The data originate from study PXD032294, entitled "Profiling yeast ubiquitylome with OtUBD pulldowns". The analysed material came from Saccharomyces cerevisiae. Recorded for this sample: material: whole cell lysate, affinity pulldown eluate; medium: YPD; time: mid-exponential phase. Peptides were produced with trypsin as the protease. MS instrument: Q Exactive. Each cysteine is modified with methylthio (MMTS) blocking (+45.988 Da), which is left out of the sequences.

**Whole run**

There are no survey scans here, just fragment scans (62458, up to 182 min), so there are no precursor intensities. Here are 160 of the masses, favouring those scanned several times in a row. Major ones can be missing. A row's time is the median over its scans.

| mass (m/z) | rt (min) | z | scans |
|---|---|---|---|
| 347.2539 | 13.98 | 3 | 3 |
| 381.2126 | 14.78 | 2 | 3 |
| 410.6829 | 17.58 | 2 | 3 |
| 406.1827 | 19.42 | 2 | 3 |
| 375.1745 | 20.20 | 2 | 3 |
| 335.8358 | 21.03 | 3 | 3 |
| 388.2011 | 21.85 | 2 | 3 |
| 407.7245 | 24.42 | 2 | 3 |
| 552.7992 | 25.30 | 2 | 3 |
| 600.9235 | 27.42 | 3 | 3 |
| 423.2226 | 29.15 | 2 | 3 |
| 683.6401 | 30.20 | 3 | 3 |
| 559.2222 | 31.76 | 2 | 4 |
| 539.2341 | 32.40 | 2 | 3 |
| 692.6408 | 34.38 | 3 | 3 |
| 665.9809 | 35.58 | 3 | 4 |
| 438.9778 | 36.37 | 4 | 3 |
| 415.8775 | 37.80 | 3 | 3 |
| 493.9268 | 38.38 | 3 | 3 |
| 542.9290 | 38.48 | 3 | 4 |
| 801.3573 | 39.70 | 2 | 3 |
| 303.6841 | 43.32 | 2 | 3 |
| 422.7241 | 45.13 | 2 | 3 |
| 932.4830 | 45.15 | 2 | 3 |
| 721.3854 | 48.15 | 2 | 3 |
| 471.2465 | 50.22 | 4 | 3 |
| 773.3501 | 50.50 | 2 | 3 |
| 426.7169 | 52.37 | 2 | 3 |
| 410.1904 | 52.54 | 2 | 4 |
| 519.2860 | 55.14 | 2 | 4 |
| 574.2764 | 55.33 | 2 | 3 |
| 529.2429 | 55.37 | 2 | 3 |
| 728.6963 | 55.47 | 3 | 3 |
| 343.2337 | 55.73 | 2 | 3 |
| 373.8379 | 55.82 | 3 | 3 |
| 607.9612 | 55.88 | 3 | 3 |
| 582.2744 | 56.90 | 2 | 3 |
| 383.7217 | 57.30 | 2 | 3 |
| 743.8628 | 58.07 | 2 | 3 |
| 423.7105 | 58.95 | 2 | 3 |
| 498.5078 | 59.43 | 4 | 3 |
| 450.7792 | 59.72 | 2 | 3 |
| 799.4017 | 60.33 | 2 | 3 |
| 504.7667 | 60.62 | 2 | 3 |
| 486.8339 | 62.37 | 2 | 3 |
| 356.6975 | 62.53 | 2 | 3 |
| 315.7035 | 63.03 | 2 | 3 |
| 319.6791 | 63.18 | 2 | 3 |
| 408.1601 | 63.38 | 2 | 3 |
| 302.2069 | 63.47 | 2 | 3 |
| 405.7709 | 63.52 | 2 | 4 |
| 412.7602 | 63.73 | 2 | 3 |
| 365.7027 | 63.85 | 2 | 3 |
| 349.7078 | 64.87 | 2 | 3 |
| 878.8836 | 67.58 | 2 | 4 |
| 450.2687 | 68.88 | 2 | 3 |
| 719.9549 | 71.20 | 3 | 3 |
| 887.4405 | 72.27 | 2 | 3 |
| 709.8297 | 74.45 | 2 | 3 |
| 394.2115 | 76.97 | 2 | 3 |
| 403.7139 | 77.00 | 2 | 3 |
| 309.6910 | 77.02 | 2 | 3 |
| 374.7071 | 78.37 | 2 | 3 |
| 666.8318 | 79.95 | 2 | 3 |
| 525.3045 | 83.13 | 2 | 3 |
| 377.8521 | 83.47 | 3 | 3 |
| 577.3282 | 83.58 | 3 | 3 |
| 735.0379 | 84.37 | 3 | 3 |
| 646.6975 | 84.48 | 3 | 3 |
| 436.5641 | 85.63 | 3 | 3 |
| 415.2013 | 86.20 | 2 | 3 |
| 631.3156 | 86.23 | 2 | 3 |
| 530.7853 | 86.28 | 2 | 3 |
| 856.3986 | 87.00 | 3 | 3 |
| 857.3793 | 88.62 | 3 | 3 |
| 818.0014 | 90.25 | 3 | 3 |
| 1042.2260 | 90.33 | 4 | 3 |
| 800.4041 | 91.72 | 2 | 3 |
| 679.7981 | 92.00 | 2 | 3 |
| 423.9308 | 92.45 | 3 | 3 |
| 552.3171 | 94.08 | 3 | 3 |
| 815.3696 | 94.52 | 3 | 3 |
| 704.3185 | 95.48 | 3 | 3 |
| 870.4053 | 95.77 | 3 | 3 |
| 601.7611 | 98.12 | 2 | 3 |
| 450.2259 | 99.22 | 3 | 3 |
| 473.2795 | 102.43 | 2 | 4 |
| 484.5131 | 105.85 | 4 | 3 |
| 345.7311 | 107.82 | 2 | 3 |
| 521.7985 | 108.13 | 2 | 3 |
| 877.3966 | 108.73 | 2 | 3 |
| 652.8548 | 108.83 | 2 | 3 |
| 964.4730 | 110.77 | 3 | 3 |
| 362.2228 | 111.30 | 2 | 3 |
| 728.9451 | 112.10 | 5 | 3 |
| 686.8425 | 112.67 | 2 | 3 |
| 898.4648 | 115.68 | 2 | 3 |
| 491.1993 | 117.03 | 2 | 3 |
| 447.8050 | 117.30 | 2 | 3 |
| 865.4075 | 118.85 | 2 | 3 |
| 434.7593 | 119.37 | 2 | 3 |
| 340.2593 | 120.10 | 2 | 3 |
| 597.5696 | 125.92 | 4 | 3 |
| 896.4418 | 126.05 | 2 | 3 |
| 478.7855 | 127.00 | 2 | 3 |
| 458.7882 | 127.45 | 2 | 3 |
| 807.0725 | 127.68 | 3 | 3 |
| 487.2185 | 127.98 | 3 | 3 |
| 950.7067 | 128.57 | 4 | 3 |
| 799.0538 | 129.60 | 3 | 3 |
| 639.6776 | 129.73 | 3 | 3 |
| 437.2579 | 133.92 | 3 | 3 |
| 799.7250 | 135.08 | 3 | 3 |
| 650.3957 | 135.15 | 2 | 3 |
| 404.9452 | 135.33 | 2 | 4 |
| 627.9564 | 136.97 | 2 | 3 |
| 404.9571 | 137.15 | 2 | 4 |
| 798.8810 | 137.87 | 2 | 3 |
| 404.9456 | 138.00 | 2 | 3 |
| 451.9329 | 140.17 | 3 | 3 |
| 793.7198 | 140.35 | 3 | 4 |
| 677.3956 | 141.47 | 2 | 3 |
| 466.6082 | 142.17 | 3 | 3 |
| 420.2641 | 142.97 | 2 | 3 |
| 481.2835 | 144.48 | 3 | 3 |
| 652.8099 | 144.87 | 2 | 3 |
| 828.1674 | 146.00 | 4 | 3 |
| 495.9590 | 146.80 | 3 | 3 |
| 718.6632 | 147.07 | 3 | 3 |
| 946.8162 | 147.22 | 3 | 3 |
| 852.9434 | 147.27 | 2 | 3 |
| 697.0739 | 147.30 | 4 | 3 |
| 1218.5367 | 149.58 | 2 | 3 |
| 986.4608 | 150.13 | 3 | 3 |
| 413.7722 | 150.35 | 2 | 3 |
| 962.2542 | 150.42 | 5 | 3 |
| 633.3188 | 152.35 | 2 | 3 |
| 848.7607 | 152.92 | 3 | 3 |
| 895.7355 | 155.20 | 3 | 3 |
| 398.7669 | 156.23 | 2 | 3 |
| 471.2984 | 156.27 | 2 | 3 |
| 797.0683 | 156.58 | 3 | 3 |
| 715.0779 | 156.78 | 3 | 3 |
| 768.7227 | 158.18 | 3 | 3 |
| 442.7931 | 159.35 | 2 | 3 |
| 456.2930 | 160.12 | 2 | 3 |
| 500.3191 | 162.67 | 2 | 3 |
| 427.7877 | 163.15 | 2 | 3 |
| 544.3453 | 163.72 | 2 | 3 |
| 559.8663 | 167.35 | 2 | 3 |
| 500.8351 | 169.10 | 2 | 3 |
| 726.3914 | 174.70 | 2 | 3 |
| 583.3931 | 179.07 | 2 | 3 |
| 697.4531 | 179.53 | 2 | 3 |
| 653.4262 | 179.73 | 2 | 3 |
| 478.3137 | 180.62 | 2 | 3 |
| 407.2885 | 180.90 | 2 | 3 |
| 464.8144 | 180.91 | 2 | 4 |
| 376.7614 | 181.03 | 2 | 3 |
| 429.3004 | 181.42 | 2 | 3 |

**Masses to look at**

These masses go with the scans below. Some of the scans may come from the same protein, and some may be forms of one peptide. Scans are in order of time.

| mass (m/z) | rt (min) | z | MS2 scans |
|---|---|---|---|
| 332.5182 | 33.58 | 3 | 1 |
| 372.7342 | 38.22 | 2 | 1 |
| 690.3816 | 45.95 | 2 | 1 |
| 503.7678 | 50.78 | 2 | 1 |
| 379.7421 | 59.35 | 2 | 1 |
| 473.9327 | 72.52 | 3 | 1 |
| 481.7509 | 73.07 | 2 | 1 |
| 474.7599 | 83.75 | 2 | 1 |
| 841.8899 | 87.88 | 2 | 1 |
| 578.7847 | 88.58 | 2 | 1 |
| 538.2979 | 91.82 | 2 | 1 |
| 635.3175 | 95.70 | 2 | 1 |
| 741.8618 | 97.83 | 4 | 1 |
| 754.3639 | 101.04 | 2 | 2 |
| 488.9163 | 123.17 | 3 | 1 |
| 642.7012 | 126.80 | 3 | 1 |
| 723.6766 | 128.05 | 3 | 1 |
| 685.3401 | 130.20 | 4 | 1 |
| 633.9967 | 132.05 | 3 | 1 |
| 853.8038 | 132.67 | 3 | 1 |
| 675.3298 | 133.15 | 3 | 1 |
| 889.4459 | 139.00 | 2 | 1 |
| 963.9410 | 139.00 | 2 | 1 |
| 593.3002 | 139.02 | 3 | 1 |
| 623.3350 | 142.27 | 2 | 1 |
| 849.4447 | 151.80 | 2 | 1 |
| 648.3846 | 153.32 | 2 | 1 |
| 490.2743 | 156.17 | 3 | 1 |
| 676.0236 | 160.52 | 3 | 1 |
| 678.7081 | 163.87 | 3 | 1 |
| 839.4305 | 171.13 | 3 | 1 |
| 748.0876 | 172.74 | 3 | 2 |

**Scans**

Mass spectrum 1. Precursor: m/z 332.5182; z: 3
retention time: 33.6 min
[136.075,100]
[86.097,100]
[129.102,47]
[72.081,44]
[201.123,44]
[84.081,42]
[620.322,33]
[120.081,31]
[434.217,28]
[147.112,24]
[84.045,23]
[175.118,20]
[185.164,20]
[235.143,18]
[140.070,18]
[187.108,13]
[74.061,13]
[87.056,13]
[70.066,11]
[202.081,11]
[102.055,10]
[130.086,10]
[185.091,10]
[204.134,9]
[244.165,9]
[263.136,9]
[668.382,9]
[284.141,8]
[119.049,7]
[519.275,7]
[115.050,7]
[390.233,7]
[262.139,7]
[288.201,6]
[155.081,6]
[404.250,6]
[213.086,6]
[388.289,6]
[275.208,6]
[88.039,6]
Best candidate: YVITEKDK [99%]
Source protein: Coatomer subunit alpha (COP1, P53622)
Assigned peaks:
- y1, 147.112
- y1(2+), 74.061
- y2, 262.139
- y3, 390.233
- y4, 519.275
- y5, 620.322
- b2, 263.136
- y1-H2O, 129.102
- y1-NH3, 130.086
- y3-NH3(2+), 187.108
- a2, 235.143
- immonium V, 72.081
- immonium E-H2O, 84.045
- immonium K-NH3, 84.081
- immonium L/I, 86.097
- immonium D, 88.039
- immonium E, 102.055
- immonium Y, 136.075

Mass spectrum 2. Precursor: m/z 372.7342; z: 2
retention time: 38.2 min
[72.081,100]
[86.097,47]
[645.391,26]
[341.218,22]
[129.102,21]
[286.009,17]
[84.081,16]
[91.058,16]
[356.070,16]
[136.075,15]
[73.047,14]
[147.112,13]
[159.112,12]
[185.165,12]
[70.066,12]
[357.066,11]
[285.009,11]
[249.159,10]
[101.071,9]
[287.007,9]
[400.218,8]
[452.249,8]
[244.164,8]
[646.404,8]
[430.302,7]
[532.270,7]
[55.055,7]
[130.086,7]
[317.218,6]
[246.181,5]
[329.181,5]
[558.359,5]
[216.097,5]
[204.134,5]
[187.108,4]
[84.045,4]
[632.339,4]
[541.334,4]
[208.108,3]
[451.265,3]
Best candidate: VSQLAVK [99%]
Source protein: Coatomer subunit alpha (COP1, P53622)
Assigned peaks:
- y1, 147.112
- y2, 246.181
- y3, 317.218
- y4, 430.302
- y5, 558.359
- y6, 645.391
- b2, 187.108
- y1-H2O, 129.102
- y1-NH3, 130.086
- y5-NH3, 541.334
- a2, 159.112
- SQ internal, 216.097
- SQL internal, 329.181
- SQLA internal, 400.218
- immonium V, 72.081
- immonium Q-NH3, 84.045
- immonium K-NH3, 84.081
- immonium L/I, 86.097
- immonium Q, 101.071

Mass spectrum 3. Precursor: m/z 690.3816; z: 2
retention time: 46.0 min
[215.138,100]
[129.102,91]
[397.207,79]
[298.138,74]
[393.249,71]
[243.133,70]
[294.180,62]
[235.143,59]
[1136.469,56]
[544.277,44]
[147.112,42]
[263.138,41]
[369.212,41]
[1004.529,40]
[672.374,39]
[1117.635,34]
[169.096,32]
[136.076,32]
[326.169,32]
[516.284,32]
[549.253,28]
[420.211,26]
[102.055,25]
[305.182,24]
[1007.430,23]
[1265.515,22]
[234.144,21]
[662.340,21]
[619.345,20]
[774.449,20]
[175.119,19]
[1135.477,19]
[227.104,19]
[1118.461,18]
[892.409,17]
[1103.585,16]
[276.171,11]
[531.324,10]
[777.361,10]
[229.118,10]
Relative to scan 1, this peptide measures about 384.22 Da heavier. Shared peaks include that scan's b2. Shifted by that mass: that scan's y1 to 531.324 (y4 here), y3 to 774.449 (y6 here), y5 to 1004.529 (y8 here).
Best candidate: YVITEKDKIDR [99%]
Source protein: Coatomer subunit alpha (COP1, P53622)
Assigned peaks:
- y1, 175.119
- y4, 531.324
- y6, 774.449
- y8, 1004.529
- y9, 1117.635
- b2, 263.138
- a2, 235.143
- immonium E, 102.055
- immonium Y, 136.076

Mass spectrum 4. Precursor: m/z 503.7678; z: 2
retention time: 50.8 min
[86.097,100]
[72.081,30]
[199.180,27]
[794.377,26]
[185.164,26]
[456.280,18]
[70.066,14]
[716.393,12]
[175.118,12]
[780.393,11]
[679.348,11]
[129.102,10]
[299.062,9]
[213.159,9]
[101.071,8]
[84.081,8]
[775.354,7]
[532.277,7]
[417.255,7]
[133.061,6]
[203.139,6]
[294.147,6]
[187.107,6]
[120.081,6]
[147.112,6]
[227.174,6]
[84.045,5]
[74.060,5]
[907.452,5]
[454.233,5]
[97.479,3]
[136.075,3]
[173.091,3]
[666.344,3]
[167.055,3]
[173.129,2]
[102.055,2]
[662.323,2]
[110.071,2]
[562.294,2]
Best candidate: VLDFDNKR [99%]
Source protein: E3 ubiquitin-protein ligase TOM1 (TOM1, Q03280)
Assigned peaks:
- y1, 175.118
- y3, 417.255
- y4, 532.277
- y5, 679.348
- y6, 794.377
- y7, 907.452
- y7(2+), 454.233
- b2, 213.159
- y5-NH3, 662.323
- a2, 185.164
- immonium V, 72.081
- immonium K-NH3, 84.081
- immonium L/I, 86.097
- immonium F, 120.081

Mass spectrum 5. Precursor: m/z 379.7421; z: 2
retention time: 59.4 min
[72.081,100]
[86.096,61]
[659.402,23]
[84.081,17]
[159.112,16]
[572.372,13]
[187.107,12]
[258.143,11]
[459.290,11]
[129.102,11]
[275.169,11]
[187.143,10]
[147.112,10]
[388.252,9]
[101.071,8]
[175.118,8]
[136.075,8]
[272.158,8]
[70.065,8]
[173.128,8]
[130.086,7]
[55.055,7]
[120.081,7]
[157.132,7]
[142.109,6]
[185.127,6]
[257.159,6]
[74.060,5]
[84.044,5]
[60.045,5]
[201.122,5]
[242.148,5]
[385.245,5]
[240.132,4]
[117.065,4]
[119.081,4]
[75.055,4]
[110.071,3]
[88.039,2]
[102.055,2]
Best candidate: VSLALQK [99%]
Source protein: E3 ubiquitin-protein ligase TOM1 (TOM1, Q03280)
Assigned peaks:
- y1, 147.112
- y2, 275.169
- y3, 388.252
- y4, 459.290
- y5, 572.372
- y6, 659.402
- b2, 187.107
- y1-H2O, 129.102
- y1-NH3, 130.086
- y2-H2O, 257.159
- y2-NH3, 258.143
- a2, 159.112
- LA-CO internal, 157.132
- SL-CO internal, 173.128
- LA internal, 185.127
- SL internal, 201.122
- LQ internal, 242.148
- SLA internal, 272.158
- SLAL internal, 385.245
- immonium S, 60.045
- immonium V, 72.081
- immonium Q-NH3, 84.044
- immonium K-NH3, 84.081
- immonium L/I, 86.096
- immonium Q, 101.071

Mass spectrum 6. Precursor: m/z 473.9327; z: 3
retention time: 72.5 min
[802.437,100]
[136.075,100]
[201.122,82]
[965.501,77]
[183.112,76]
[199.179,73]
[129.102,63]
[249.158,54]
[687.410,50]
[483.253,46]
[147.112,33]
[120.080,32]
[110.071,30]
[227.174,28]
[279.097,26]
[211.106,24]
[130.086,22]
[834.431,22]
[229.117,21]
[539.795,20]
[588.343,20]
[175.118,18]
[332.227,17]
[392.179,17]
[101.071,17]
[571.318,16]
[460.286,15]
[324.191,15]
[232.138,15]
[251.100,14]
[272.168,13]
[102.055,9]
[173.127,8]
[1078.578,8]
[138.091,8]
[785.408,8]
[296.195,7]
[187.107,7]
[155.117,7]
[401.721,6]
Best candidate: EVILYDVQQGKK [99%]
Source protein: Coatomer subunit alpha (COP1, P53622)
Assigned peaks:
- y1, 147.112
- y3, 332.227
- y4, 460.286
- y5, 588.343
- y6, 687.410
- y7, 802.437
- y7(2+), 401.721
- y8, 965.501
- y8(2+), 483.253
- y9, 1078.578
- y9(2+), 539.795
- b2, 229.117
- y1-H2O, 129.102
- y1-NH3, 130.086
- y5-NH3, 571.318
- y7-NH3, 785.408
- b2-H2O, 211.106
- b3-H2O, 324.191
- a1, 102.055
- a2, 201.122
- IL-CO internal, 199.179
- IL internal, 227.174
- YD-CO internal, 251.100
- YD internal, 279.097
- LYD internal, 392.179
- immonium Q, 101.071
- immonium Y, 136.075

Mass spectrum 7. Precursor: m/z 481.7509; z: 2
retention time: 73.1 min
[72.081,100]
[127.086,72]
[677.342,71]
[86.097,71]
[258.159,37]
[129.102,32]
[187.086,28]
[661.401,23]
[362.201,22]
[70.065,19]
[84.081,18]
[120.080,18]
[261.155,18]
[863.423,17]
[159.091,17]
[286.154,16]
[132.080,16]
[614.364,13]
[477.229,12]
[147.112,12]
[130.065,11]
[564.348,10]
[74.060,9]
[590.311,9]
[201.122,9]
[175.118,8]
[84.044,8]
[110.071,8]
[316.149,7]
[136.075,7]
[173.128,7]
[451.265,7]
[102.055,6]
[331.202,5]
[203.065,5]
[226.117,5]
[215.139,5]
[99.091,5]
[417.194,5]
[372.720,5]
Best candidate: VWSLDTNK [99%]
Source protein: Coatomer subunit alpha (COP1, P53622)
Assigned peaks:
- y1, 147.112
- y2, 261.155
- y3, 362.201
- y4, 477.229
- y5, 590.311
- y6, 677.342
- y7, 863.423
- b2, 286.154
- y1-H2O, 129.102
- a2, 258.159
- SL-CO internal, 173.128
- SL internal, 201.122
- SLD internal, 316.149
- SLDT internal, 417.194
- immonium V, 72.081
- immonium T, 74.060
- immonium K-NH3, 84.081
- immonium L/I, 86.097
- immonium W, 159.091

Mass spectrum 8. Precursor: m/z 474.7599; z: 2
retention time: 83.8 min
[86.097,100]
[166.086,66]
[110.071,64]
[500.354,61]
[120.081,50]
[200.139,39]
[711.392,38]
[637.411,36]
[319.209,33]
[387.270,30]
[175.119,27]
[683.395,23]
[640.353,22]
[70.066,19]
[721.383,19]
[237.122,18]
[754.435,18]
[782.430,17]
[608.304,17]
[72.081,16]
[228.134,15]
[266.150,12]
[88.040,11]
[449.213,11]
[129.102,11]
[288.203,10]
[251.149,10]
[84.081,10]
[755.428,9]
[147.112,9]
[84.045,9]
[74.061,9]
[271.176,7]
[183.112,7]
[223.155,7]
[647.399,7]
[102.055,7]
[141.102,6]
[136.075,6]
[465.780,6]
Best candidate: NLLFNEAK [90%]
Source protein: E3 ubiquitin-protein ligase TOM1 (TOM1, Q03280)
Assigned peaks:
- y1, 147.112
- y5, 608.304
- y6, 721.383
- b2, 228.134
- y1-H2O, 129.102
- a2, 200.139
- immonium E-H2O, 84.045
- immonium K-NH3, 84.081
- immonium L/I, 86.097
- immonium E, 102.055
- immonium F, 120.081

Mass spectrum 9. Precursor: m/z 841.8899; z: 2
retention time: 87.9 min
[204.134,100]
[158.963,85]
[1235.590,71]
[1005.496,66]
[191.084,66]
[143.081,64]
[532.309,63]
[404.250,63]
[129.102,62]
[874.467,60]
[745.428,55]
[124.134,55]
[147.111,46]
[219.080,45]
Best candidate: SMQTETMENVQSIGK [99%]
Source protein: E3 ubiquitin-protein ligase TOM1 (TOM1, Q03280)
Assigned peaks:
- y1, 147.111
- y2, 204.134
- y4, 404.250
- y5, 532.309
- y7, 745.428
- y8, 874.467
- y9, 1005.496
- y11, 1235.590
- b2, 219.080
- y1-H2O, 129.102
- a2, 191.084

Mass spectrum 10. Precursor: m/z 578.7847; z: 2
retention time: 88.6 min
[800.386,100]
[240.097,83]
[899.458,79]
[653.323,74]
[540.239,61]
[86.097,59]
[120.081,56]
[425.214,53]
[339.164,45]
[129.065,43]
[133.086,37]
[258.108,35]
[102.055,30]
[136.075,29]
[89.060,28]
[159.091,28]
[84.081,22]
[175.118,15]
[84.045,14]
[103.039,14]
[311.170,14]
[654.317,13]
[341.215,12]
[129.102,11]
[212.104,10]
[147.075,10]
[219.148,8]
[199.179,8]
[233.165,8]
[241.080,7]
Best candidate: EQVFLDSYR [99%]
Source protein: E3 ubiquitin-protein ligase TOM1 (TOM1, Q03280)
Assigned peaks:
- y1, 175.118
- y3, 425.214
- y4, 540.239
- y5, 653.323
- y6, 800.386
- y7, 899.458
- b2, 258.108
- b2-H2O, 240.097
- b2-NH3, 241.080
- b3-H2O, 339.164
- a1, 102.055
- immonium E-H2O, 84.045
- immonium L/I, 86.097
- immonium F, 120.081
- immonium Y, 136.075

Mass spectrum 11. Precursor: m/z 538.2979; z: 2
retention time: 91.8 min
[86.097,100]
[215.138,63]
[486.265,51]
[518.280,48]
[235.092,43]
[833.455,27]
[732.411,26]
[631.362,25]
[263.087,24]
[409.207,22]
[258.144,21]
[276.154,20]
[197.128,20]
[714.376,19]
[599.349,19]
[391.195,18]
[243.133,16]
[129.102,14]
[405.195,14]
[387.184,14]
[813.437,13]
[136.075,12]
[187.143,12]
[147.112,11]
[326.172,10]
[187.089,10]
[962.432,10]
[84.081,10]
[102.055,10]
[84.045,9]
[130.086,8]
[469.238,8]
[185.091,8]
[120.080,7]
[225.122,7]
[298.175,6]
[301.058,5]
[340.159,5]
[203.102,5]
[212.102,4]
Best candidate: ELTTILEEK [99%]
Source protein: E3 ubiquitin-protein ligase TOM1 (TOM1, Q03280)
Assigned peaks:
- y1, 147.112
- y2, 276.154
- y3, 405.195
- y4, 518.280
- y5, 631.362
- y6, 732.411
- y7, 833.455
- b2, 243.133
- y1-H2O, 129.102
- y1-NH3, 130.086
- y2-H2O, 258.144
- y3-H2O, 387.184
- b2-H2O, 225.122
- b3-H2O, 326.172
- a1, 102.055
- a2, 215.138
- TT-H2O internal, 185.091
- TT internal, 203.102
- immonium E-H2O, 84.045
- immonium K-NH3, 84.081
- immonium L/I, 86.097

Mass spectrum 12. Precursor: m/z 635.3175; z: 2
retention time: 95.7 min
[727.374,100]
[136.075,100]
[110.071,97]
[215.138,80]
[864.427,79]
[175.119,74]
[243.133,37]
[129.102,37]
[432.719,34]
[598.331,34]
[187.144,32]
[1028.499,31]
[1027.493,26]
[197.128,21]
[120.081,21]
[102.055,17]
Best candidate: EIYHELFYR [99%]
Source protein: E3 ubiquitin-protein ligase TOM1 (TOM1, Q03280)
Assigned peaks:
- y1, 175.119
- y4, 598.331
- y5, 727.374
- y6, 864.427
- y6(2+), 432.719
- y7, 1027.493
- b2, 243.133
- a1, 102.055
- a2, 215.138
- immonium H, 110.071
- immonium F, 120.081
- immonium Y, 136.075
- y7 M+1, 1028.499

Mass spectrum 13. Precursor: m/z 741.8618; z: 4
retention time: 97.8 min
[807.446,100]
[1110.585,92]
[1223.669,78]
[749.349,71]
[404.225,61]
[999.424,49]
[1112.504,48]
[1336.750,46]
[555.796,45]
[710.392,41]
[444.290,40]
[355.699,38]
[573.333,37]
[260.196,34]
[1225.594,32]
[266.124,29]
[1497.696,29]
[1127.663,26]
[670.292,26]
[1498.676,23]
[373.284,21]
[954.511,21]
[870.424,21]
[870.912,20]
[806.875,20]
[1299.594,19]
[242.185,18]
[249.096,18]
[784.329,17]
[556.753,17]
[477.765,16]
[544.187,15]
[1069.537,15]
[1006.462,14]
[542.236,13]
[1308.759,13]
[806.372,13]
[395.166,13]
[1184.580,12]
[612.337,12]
Best candidate: HQEFQNTNIIKNPTDDDFPHEAVVR [99%]
Source protein: Golgi apparatus membrane protein TVP18 (TVP18, Q04767)
Assigned peaks:
- y4, 444.290
- y5, 573.333
- y6, 710.392
- y6(2+), 355.699
- y7, 807.446
- y7(2+), 404.225
- y8, 954.511
- y8(2+), 477.765
- y9, 1069.537
- y10, 1184.580
- y11, 1299.594
- y13, 1497.696
- y13(2+), 749.349
- y14(2+), 806.372
- y15(2+), 870.424
- b2, 266.124
- b3, 395.166
- b4, 542.236
- b5, 670.292
- b6, 784.329
- b8, 999.424
- b9, 1112.504
- b9(2+), 556.753
- b10, 1225.594
- b2-NH3, 249.096
- IK internal, 242.185
- PTDDD internal, 544.187
- y14(2+) M+1, 806.875

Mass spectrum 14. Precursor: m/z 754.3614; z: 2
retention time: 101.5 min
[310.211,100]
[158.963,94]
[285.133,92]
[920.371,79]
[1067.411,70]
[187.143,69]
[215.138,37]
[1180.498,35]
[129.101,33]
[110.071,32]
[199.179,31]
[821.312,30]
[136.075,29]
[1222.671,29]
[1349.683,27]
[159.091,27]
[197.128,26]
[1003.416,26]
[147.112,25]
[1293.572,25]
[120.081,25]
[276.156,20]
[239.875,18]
Best candidate: ITLLM[Oxidation]VDDAEDEK [99%]
Source protein: Coatomer subunit alpha (COP1, P53622)
Assigned peaks:
- y1, 147.112
- y2, 276.156
- y7, 821.312
- y8, 920.371
- y9, 1067.411
- y10, 1180.498
- y11, 1293.572
- b2, 215.138
- y1-H2O, 129.101
- y9-CH4SO, 1003.416
- b2-H2O, 197.128
- b3-H2O, 310.211
- a2, 187.143

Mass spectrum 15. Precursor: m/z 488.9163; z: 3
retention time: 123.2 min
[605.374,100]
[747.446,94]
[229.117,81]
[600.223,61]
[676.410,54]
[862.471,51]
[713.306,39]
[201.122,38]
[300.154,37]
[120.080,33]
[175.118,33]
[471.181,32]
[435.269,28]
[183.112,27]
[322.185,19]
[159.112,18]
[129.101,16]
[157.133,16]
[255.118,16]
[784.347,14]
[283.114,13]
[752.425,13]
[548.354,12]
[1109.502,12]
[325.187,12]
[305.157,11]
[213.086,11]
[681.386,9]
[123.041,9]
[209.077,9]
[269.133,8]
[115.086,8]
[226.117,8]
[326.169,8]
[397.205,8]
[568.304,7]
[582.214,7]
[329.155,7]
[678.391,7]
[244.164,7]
Best candidate: LNKPDIAIECFR [99%]
Source protein: Coatomer subunit alpha (COP1, P53622)
Assigned peaks:
- y1, 175.118
- y2, 322.185
- y3, 471.181
- y4, 600.223
- y5, 713.306
- y6, 784.347
- y9, 1109.502
- b5, 568.304
- b6, 681.386
- b7, 752.425
- y2-NH3, 305.157
- y4-H2O, 582.214
- b4-H2O, 435.269
- PDI internal, 326.169
- PDIA internal, 397.205
- immonium F, 120.080
Probable second peptide in the scan: LDAAGILFR, 2+, precursor 488.28. Ions: b2 229.117, b3 300.154, y4 548.354, y5 605.374, y6 676.410, y7 747.446, y8 862.471

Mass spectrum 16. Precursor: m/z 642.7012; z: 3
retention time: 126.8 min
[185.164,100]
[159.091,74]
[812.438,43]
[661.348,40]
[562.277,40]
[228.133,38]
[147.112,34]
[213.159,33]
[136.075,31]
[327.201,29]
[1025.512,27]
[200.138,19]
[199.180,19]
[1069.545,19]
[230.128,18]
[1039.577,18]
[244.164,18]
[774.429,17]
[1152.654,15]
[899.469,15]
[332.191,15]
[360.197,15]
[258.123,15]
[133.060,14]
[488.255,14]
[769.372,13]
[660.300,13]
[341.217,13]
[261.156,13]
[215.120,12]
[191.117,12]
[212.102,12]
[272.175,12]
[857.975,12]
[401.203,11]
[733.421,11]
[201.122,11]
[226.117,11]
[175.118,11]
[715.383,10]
Best candidate: VINLIEGGKDIIVTEANK [99%]
Source protein: E3 ubiquitin-protein ligase TOM1 (TOM1, Q03280)
Assigned peaks:
- y1, 147.112
- y2, 261.156
- y3, 332.191
- y5, 562.277
- y6, 661.348
- y7, 774.429
- b2, 213.159
- b3, 327.201
- b10, 1039.577
- b11, 1152.654
- b14(2+), 733.421
- a2, 185.164
- IN-CO internal, 200.138
- VT internal, 201.122
- IN internal, 228.133
- INL internal, 341.217
- VTEA internal, 401.203

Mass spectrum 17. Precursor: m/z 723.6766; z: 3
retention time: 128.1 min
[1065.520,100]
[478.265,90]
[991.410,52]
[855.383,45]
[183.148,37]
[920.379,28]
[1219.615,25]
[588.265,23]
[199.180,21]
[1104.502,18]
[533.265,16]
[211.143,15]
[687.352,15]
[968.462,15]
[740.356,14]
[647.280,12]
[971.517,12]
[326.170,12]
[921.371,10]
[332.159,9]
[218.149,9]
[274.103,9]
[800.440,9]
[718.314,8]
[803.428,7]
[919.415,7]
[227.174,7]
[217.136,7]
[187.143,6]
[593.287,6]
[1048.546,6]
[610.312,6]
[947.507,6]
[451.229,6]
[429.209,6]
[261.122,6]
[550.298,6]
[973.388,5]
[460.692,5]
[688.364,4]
Best candidate: NKADSMASDAIPIDFDPYAK [99%]
Source protein: Coatomer subunit alpha (COP1, P53622)
Assigned peaks:
- y2, 218.149
- y4, 478.265
- y5, 593.287
- y6, 740.356
- y7, 855.383
- y8, 968.462
- y9, 1065.520
- y9(2+), 533.265
- b4, 429.209
- b6, 647.280
- b7, 718.314
- b9, 920.379
- b9(2+), 460.692
- b10, 991.410
- b11, 1104.502
- y17-H2O(2+), 919.415
- b10-H2O, 973.388
- IP-CO internal, 183.148
- IP internal, 211.143
- PY internal, 261.122
- ADS internal, 274.103
- PID internal, 326.170
- PYA internal, 332.159
- PIDFD internal, 588.265

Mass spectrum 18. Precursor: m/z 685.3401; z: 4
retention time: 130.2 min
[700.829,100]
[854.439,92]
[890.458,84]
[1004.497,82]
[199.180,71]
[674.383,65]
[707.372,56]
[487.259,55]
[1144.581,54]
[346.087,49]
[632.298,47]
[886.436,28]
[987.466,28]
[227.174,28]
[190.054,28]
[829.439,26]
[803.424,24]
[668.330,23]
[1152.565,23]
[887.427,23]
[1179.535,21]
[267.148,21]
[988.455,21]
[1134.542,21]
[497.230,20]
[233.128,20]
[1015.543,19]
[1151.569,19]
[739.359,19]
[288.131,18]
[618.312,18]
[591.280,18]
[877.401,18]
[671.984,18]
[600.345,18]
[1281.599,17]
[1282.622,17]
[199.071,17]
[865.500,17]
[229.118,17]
Best candidate: LDRERPCSFIHQNQLFFVNAEK via the M+1 peak [60%]
Source protein: Coatomer subunit alpha (COP1, P53622), if the peptide is right
Assigned peaks:
- y6, 707.372
- y7, 854.439
- b2, 229.118
- b10(2+), 632.298
- b11(2+), 700.829
- b4-NH3, 497.230
- b14-NH3(2+), 877.401

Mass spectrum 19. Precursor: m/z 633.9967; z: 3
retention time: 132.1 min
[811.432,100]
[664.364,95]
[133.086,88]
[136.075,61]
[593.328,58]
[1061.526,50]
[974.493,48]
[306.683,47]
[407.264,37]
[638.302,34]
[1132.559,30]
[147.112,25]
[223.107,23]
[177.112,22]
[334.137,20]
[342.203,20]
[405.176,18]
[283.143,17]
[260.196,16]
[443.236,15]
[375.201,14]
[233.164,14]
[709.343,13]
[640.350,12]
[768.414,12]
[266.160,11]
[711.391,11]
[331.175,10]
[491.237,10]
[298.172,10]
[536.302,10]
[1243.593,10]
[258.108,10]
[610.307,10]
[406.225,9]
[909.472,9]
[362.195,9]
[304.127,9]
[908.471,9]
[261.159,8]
Best candidate: HKNFLQASYFAGEFLK [99%]
Source protein: Coatomer subunit alpha (COP1, P53622)
Assigned peaks:
- y1, 147.112
- y2, 260.196
- y3, 407.264
- y4, 536.302
- y5, 593.328
- y6, 664.364
- y7, 811.432
- y8, 974.493
- y9, 1061.526
- y10, 1132.559
- b2, 266.160
- b5, 640.350
- b6, 768.414
- y11-NH3, 1243.593
- b3-H2O, 362.195
- b8-H2O, 908.471
- FL-CO internal, 233.164
- AGE internal, 258.108
- FL internal, 261.159
- GEF internal, 334.137
- NFL internal, 375.201
- FAGE internal, 405.176
- immonium Y, 136.075
- b8-H2O M+1, 909.472

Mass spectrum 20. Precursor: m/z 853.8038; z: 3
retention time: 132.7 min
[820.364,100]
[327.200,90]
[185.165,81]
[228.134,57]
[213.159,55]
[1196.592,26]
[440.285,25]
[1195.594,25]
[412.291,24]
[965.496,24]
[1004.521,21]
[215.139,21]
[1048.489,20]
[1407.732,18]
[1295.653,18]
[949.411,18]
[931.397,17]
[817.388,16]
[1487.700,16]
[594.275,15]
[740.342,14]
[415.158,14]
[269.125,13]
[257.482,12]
Compared with scan 16, this peptide measures about 633.31 Da heavier. Shared peaks include that scan's b2 and b3. Moved by the same mass: scan 16's y3 to 965.496 (y8 here), y5 to 1195.594 (y10 here), y7 to 1407.732 (y12 here).
Best candidate: VINLIEGGKDIIVTEANKQDYVK [90%]
Source protein: E3 ubiquitin-protein ligase TOM1 (TOM1, Q03280)
Assigned peaks:
- y8, 965.496
- y10, 1195.594
- y12, 1407.732
- b2, 213.159
- b3, 327.200
- b4, 440.285
- a2, 185.165
- a4, 412.291
- IN internal, 228.134
- y10 M+1, 1196.592

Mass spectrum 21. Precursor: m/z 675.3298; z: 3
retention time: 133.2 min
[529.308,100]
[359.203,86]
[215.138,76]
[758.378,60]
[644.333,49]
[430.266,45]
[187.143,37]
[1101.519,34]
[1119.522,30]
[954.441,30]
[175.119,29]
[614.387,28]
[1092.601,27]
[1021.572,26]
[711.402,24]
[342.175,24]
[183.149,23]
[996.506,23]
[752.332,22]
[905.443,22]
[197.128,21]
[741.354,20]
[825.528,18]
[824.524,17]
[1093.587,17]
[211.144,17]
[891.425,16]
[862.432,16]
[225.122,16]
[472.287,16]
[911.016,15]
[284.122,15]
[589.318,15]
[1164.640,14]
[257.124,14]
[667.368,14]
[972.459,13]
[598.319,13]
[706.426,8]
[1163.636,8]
Best candidate: ELDELRDTFFNDGLPSR [99%]
Source protein: E3 ubiquitin-protein ligase TOM1 (TOM1, Q03280)
Assigned peaks:
- y1, 175.119
- y3, 359.203
- y4, 472.287
- y5, 529.308
- y6, 644.333
- y7, 758.378
- y8, 905.443
- y15(2+), 891.425
- b8, 972.459
- b9, 1119.522
- y3-NH3, 342.175
- y7-NH3, 741.354
- b2-H2O, 225.122
- b9-H2O, 1101.519
- a2, 215.138
- LP-CO internal, 183.149
- LP internal, 211.144

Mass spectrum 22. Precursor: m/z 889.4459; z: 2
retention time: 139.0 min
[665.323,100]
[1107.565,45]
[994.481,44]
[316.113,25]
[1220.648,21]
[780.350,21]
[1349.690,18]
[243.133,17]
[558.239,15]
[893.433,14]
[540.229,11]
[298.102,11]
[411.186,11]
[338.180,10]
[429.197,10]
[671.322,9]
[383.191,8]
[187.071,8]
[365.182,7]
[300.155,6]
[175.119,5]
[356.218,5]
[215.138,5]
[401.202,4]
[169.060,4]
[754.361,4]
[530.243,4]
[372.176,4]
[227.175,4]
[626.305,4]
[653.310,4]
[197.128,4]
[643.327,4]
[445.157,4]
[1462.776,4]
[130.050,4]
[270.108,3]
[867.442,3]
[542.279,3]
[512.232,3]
Best candidate: EGEIEILTIDPTEYR [99%]
Source protein: Coatomer subunit alpha (COP1, P53622)
Assigned peaks:
- y1, 175.119
- y2, 338.180
- y5, 665.323
- y6, 780.350
- y7, 893.433
- y8, 994.481
- y9, 1107.565
- y10, 1220.648
- y11, 1349.690
- y12, 1462.776
- b2, 187.071
- b3, 316.113
- b4, 429.197
- b5, 558.239
- b6, 671.322
- b2-H2O, 169.060
- b3-H2O, 298.102
- b4-H2O, 411.186
- b5-H2O, 540.229
- b6-H2O, 653.310
- b8-H2O, 867.442
- a4, 401.202
- a5, 530.243
- a6, 643.327
- LT-H2O internal, 197.128
- LT internal, 215.138
- IL internal, 227.175
- EI internal, 243.133
- GEI internal, 300.155
- IEI internal, 356.218
- EIE internal, 372.176

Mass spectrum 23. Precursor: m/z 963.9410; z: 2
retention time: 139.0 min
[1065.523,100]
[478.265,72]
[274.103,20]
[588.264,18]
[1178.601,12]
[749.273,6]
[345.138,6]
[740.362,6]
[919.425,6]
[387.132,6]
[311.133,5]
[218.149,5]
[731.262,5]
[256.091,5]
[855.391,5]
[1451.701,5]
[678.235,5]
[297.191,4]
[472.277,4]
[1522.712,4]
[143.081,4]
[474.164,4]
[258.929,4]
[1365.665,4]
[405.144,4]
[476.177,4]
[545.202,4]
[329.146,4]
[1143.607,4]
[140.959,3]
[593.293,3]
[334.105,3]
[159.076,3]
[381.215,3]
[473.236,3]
Compared with scan 17, this peptide measures about 242.14 Da lighter. Shared peaks include that scan's y2, y4, y5, y6, y7 and y9. Moved by the same mass: that scan's b6 to 405.144 (b4 here), b7 to 476.177 (b5 here), b9 to 678.235 (b7 here), b10 to 749.273 (b8 here).
Best candidate: ADSMASDAIPIDFDPYAK [99%]
Source protein: Coatomer subunit alpha (COP1, P53622)
Assigned peaks:
- y2, 218.149
- y3, 381.215
- y4, 478.265
- y5, 593.293
- y6, 740.362
- y7, 855.391
- y9, 1065.523
- y10, 1178.601
- y13, 1451.701
- b3, 274.103
- b4, 405.144
- b5, 476.177
- b7, 678.235
- b8, 749.273
- y17-H2O(2+), 919.425
- b3-H2O, 256.091
- b4-H2O, 387.132
- b6-H2O, 545.202
- b8-H2O, 731.262
- a2, 159.076
- DSM internal, 334.105
- ASDA internal, 345.138
- PIDF internal, 473.236
- PIDFD internal, 588.264

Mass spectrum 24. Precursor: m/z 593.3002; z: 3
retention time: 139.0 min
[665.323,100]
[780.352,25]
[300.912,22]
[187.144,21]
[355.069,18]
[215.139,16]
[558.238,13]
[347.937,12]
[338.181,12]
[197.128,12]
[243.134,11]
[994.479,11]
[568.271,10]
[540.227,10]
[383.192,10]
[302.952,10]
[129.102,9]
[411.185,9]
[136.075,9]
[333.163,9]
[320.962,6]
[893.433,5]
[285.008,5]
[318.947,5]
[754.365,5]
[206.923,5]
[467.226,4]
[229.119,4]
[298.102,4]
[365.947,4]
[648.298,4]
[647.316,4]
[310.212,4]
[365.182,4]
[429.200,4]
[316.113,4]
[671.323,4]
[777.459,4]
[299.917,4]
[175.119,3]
Same neutral mass as scan 22, in a different charge state and at about the same time. The peaks in common include scan 22's b5, b6, y1, y2, y5, y6, y7 and y8.
Best candidate: EGEIEILTIDPTEYR [99%]
Source protein: Coatomer subunit alpha (COP1, P53622)
Assigned peaks:
- y1, 175.119
- y2, 338.181
- y3, 467.226
- y4, 568.271
- y5, 665.323
- y5(2+), 333.163
- y6, 780.352
- y7, 893.433
- y8, 994.479
- b3, 316.113
- b4, 429.200
- b5, 558.238
- b6, 671.323
- y5-H2O, 647.316
- y5-NH3, 648.298
- b3-H2O, 298.102
- b4-H2O, 411.185
- b5-H2O, 540.227
- LT-CO internal, 187.144
- LT-H2O internal, 197.128
- LT internal, 215.139
- ID internal, 229.119
- EI internal, 243.134
- immonium Y, 136.075

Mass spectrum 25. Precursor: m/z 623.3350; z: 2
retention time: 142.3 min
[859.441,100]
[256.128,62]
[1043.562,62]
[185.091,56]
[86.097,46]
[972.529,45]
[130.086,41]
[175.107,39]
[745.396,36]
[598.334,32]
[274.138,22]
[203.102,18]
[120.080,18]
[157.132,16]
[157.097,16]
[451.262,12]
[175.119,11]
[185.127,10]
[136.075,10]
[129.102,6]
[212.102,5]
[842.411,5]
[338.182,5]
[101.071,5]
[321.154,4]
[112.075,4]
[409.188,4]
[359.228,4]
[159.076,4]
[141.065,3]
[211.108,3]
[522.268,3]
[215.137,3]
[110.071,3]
Best candidate: TTAINFFLYR [99%]
Source protein: E3 ubiquitin-protein ligase TOM1 (TOM1, Q03280)
Assigned peaks:
- y1, 175.119
- y2, 338.182
- y3, 451.262
- y4, 598.334
- y5, 745.396
- y6, 859.441
- y7, 972.529
- y8, 1043.562
- b2, 203.102
- b3, 274.138
- y2-NH3, 321.154
- y6-NH3, 842.411
- b2-H2O, 185.091
- b3-H2O, 256.128
- a2, 175.107
- AI-CO internal, 157.132
- AI internal, 185.127
- NFF internal, 409.188
- INFF internal, 522.268
- immonium L/I, 86.097
- immonium F, 120.080
- immonium Y, 136.075

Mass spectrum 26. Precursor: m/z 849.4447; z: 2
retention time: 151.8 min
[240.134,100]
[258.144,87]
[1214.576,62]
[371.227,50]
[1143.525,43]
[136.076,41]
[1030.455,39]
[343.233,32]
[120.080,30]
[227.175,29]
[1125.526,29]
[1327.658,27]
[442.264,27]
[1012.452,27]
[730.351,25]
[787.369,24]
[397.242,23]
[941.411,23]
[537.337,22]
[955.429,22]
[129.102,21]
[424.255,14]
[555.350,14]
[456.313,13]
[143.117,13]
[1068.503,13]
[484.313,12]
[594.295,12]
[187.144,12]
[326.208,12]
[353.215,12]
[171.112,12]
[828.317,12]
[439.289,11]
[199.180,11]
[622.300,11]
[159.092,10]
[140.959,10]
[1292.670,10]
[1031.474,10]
Best candidate: GSLLLAINEGHEGFGLA [90%]
Source protein: E3 ubiquitin-protein ligase TOM1 (TOM1, Q03280)
Assigned peaks:
- y7, 730.351
- y8, 787.369
- y10, 1030.455
- y12, 1214.576
- y13, 1327.658
- b3, 258.144
- b4, 371.227
- b5, 484.313
- b6, 555.350
- y10-H2O, 1012.452
- y11-H2O, 1125.526
- b3-H2O, 240.134
- b4-H2O, 353.215
- b6-H2O, 537.337
- a4, 343.233
- a5, 456.313
- GL-CO internal, 143.117
- GL internal, 171.112
- LL-CO internal, 199.180
- LL internal, 227.175
- immonium F, 120.080

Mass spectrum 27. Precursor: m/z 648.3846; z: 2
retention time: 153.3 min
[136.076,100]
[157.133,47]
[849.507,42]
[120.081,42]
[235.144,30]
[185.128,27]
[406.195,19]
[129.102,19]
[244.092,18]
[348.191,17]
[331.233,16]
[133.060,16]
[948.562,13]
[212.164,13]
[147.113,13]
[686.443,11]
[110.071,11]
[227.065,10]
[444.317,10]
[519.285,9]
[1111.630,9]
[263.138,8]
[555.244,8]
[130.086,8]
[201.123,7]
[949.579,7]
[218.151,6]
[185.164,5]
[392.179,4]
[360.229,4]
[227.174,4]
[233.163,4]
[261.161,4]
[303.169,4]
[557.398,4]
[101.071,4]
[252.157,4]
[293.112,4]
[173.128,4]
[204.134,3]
Best candidate: ALYVYEIILAK [99%]
Source protein: E3 ubiquitin-protein ligase TOM1 (TOM1, Q03280)
Assigned peaks:
- y1, 147.113
- y2, 218.151
- y3, 331.233
- y4, 444.317
- y5, 557.398
- y6, 686.443
- y7, 849.507
- y9, 1111.630
- b2, 185.128
- b3, 348.191
- y1-H2O, 129.102
- y1-NH3, 130.086
- y2-NH3, 201.123
- a2, 157.133
- II internal, 227.174
- YV-CO internal, 235.144
- YV internal, 263.138
- YE internal, 293.112
- VYE internal, 392.179
- YEI internal, 406.195
- YVYE internal, 555.244
- immonium Y, 136.076

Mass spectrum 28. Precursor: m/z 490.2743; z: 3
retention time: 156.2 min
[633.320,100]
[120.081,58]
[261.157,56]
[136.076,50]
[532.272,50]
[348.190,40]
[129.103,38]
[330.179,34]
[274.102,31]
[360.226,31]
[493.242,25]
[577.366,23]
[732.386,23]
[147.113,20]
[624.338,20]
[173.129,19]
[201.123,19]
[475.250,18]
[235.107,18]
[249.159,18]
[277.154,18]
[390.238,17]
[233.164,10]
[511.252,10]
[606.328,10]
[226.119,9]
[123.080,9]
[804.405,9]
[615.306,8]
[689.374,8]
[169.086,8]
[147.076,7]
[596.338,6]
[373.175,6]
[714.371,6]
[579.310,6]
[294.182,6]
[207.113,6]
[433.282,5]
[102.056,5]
Best candidate: LSFLYLVTGDVNK [99%]
Source protein: Coatomer subunit alpha (COP1, P53622)
Assigned peaks:
- y1, 147.113
- y2, 261.157
- y3, 360.226
- y4, 475.250
- y5, 532.272
- y6, 633.320
- y7, 732.386
- b2, 201.123
- b3, 348.190
- b5, 624.338
- y1-H2O, 129.103
- y6-H2O, 615.306
- y7-H2O, 714.371
- b3-H2O, 330.179
- b5-H2O, 606.328
- a2, 173.129
- SF-CO internal, 207.113
- SF internal, 235.107
- LY-CO internal, 249.159
- TGD internal, 274.102
- LY internal, 277.154
- LYL internal, 390.238
- SFLY internal, 511.252
- immonium F, 120.081
- immonium Y, 136.076

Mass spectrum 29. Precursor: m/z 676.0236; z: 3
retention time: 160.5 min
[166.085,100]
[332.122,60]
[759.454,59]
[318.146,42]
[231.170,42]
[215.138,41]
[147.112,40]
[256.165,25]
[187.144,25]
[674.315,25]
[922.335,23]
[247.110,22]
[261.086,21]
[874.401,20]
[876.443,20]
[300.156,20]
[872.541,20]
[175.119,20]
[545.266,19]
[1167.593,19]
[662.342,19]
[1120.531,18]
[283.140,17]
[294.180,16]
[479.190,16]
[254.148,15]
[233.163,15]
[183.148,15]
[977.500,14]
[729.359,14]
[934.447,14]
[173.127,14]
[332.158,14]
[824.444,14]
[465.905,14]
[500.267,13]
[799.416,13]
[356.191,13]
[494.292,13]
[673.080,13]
Best candidate: VM[Oxidation]ALAMILDLDKSDSLFK [90%]
Source protein: E3 ubiquitin-protein ligase TOM1 (TOM1, Q03280)
Assigned peaks:
- y1, 147.112
- y2, 294.180
- y4, 494.292
- y7, 824.444
- y10, 1167.593
- b2, 247.110
- b3, 318.146
- b3-CH4SO, 254.148

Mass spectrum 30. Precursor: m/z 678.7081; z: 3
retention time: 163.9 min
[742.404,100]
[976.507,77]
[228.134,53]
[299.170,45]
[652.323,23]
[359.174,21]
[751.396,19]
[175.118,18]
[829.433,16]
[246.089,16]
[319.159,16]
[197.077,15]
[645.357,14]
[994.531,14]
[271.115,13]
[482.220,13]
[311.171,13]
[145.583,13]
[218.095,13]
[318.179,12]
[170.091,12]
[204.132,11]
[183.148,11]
Best candidate: LNAIAFVNTIFSPPQVSSK via the M+1 peak [90%]
Source protein: E3 ubiquitin-protein ligase TOM1 (TOM1, Q03280)
Assigned peaks:
- y6, 645.357
- y7, 742.404
- y8, 829.433
- y9, 976.507
- b2, 228.134
- b3, 299.170
- AFV internal, 318.179

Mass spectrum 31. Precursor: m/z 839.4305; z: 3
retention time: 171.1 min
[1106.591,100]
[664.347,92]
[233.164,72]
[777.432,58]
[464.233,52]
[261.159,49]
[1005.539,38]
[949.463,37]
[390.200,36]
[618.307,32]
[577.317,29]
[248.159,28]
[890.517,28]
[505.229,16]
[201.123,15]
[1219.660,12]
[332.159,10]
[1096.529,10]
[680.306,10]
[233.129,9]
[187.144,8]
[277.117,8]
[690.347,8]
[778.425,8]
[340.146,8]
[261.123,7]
Best candidate: LFELDPYAFNSLTDLISLSETK [99%]
Source protein: E3 ubiquitin-protein ligase TOM1 (TOM1, Q03280)
Assigned peaks:
- y2, 248.159
- y4, 464.233
- y5, 577.317
- y6, 664.347
- y7, 777.432
- y8, 890.517
- y9, 1005.539
- y10, 1106.591
- b2, 261.159
- b3, 390.200
- b5, 618.307
- b8, 949.463
- b9, 1096.529
- a2, 233.164
- SL internal, 201.123
- PY-CO internal, 233.129
- PY internal, 261.123
- FE internal, 277.117
- PYA internal, 332.159
- FELD internal, 505.229

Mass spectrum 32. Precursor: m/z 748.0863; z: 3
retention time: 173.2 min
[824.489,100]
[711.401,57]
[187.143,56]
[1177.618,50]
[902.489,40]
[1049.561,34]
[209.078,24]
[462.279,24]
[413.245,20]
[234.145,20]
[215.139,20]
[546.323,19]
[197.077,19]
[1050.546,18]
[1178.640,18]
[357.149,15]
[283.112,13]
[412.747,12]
Best candidate: N[Deamidated]SKLPAVLVAAGAFDAAVQALSK [75%]
Source protein: Coatomer subunit alpha (COP1, P53622), if the peptide is right
Assigned peaks:
- y2, 234.145
- y5, 546.323
- y9, 902.489
- y10, 1049.561
- y12, 1177.618
- b7, 711.401
- b8, 824.489
- b8(2+), 412.747
- b9(2+), 462.279

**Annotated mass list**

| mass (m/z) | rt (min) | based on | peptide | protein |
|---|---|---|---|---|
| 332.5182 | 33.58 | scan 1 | YVITEKDK | COP1 |
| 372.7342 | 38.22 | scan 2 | VSQLAVK | COP1 |
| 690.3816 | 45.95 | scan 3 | YVITEKDKIDR | COP1 |
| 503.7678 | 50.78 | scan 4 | VLDFDNKR | TOM1 |
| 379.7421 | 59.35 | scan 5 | VSLALQK | TOM1 |
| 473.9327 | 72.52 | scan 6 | EVILYDVQQGKK | COP1 |
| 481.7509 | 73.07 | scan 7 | VWSLDTNK | COP1 |
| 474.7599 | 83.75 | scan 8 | NLLFNEAK | TOM1 |
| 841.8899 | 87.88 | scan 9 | SMQTETMENVQSIGK | TOM1 |
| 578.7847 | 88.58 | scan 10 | EQVFLDSYR | TOM1 |
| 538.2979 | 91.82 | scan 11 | ELTTILEEK | TOM1 |
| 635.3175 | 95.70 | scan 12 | EIYHELFYR | TOM1 |
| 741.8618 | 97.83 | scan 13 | HQEFQNTNIIKNPTDDDFPHEAVVR | TVP18 |
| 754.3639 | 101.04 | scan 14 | ITLLM[Oxidation]VDDAEDEK | COP1 |
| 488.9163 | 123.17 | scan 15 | LNKPDIAIECFR | COP1 |
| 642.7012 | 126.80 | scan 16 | VINLIEGGKDIIVTEANK | TOM1 |
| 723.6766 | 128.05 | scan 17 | NKADSMASDAIPIDFDPYAK | COP1 |
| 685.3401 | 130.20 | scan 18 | LDRERPCSFIHQNQLFFVNAEK via the M+1 peak (uncertain) | COP1, if the peptide is right |
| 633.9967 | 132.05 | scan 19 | HKNFLQASYFAGEFLK | COP1 |
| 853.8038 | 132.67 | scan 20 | VINLIEGGKDIIVTEANKQDYVK | TOM1 |
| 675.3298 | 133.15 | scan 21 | ELDELRDTFFNDGLPSR | TOM1 |
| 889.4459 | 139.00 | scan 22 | EGEIEILTIDPTEYR | COP1 |
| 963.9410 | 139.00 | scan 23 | ADSMASDAIPIDFDPYAK | COP1 |
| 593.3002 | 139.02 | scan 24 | EGEIEILTIDPTEYR | COP1 |
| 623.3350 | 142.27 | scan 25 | TTAINFFLYR | TOM1 |
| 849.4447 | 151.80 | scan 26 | GSLLLAINEGHEGFGLA | TOM1 |
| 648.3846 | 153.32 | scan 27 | ALYVYEIILAK | TOM1 |
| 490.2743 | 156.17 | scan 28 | LSFLYLVTGDVNK | COP1 |
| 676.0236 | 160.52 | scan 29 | VM[Oxidation]ALAMILDLDKSDSLFK | TOM1 |
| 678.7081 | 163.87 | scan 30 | LNAIAFVNTIFSPPQVSSK via the M+1 peak | TOM1 |
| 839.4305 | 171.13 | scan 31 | LFELDPYAFNSLTDLISLSETK | TOM1 |
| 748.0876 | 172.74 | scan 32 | N[Deamidated]SKLPAVLVAAGAFDAAVQALSK (uncertain) | COP1, if the peptide is right |

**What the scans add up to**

- Scans 1, 2, 3, 6, 7, 14, 15, 17, 19, 22, 23, 24 and 28: 12 peptides of Coatomer subunit alpha (COP1, P53622). These scans cover residues 79-86, 475-493, 588-602, 707-719, 1003-1014, 1020-1032, 1096-1111, 1127-1146 and 1173-1183 of its 1201 residues. Scans 18 and 32 may belong here too.
- Scans 4, 5, 8, 9, 10, 11, 12, 16, 20, 21, 25, 26, 27, 29, 30 and 31: 16 peptides of E3 ubiquitin-protein ligase TOM1 (TOM1, Q03280). These scans cover residues 299-339, 1107-1121, 1142-1159, 1275-1291, 1391-1401, 1542-1550, 1695-1704, 2259-2265, 2280-2287, 2477-2485, 2887-2894, 2918-2926, 3080-3102 and 3252-3268 of its 3268 residues.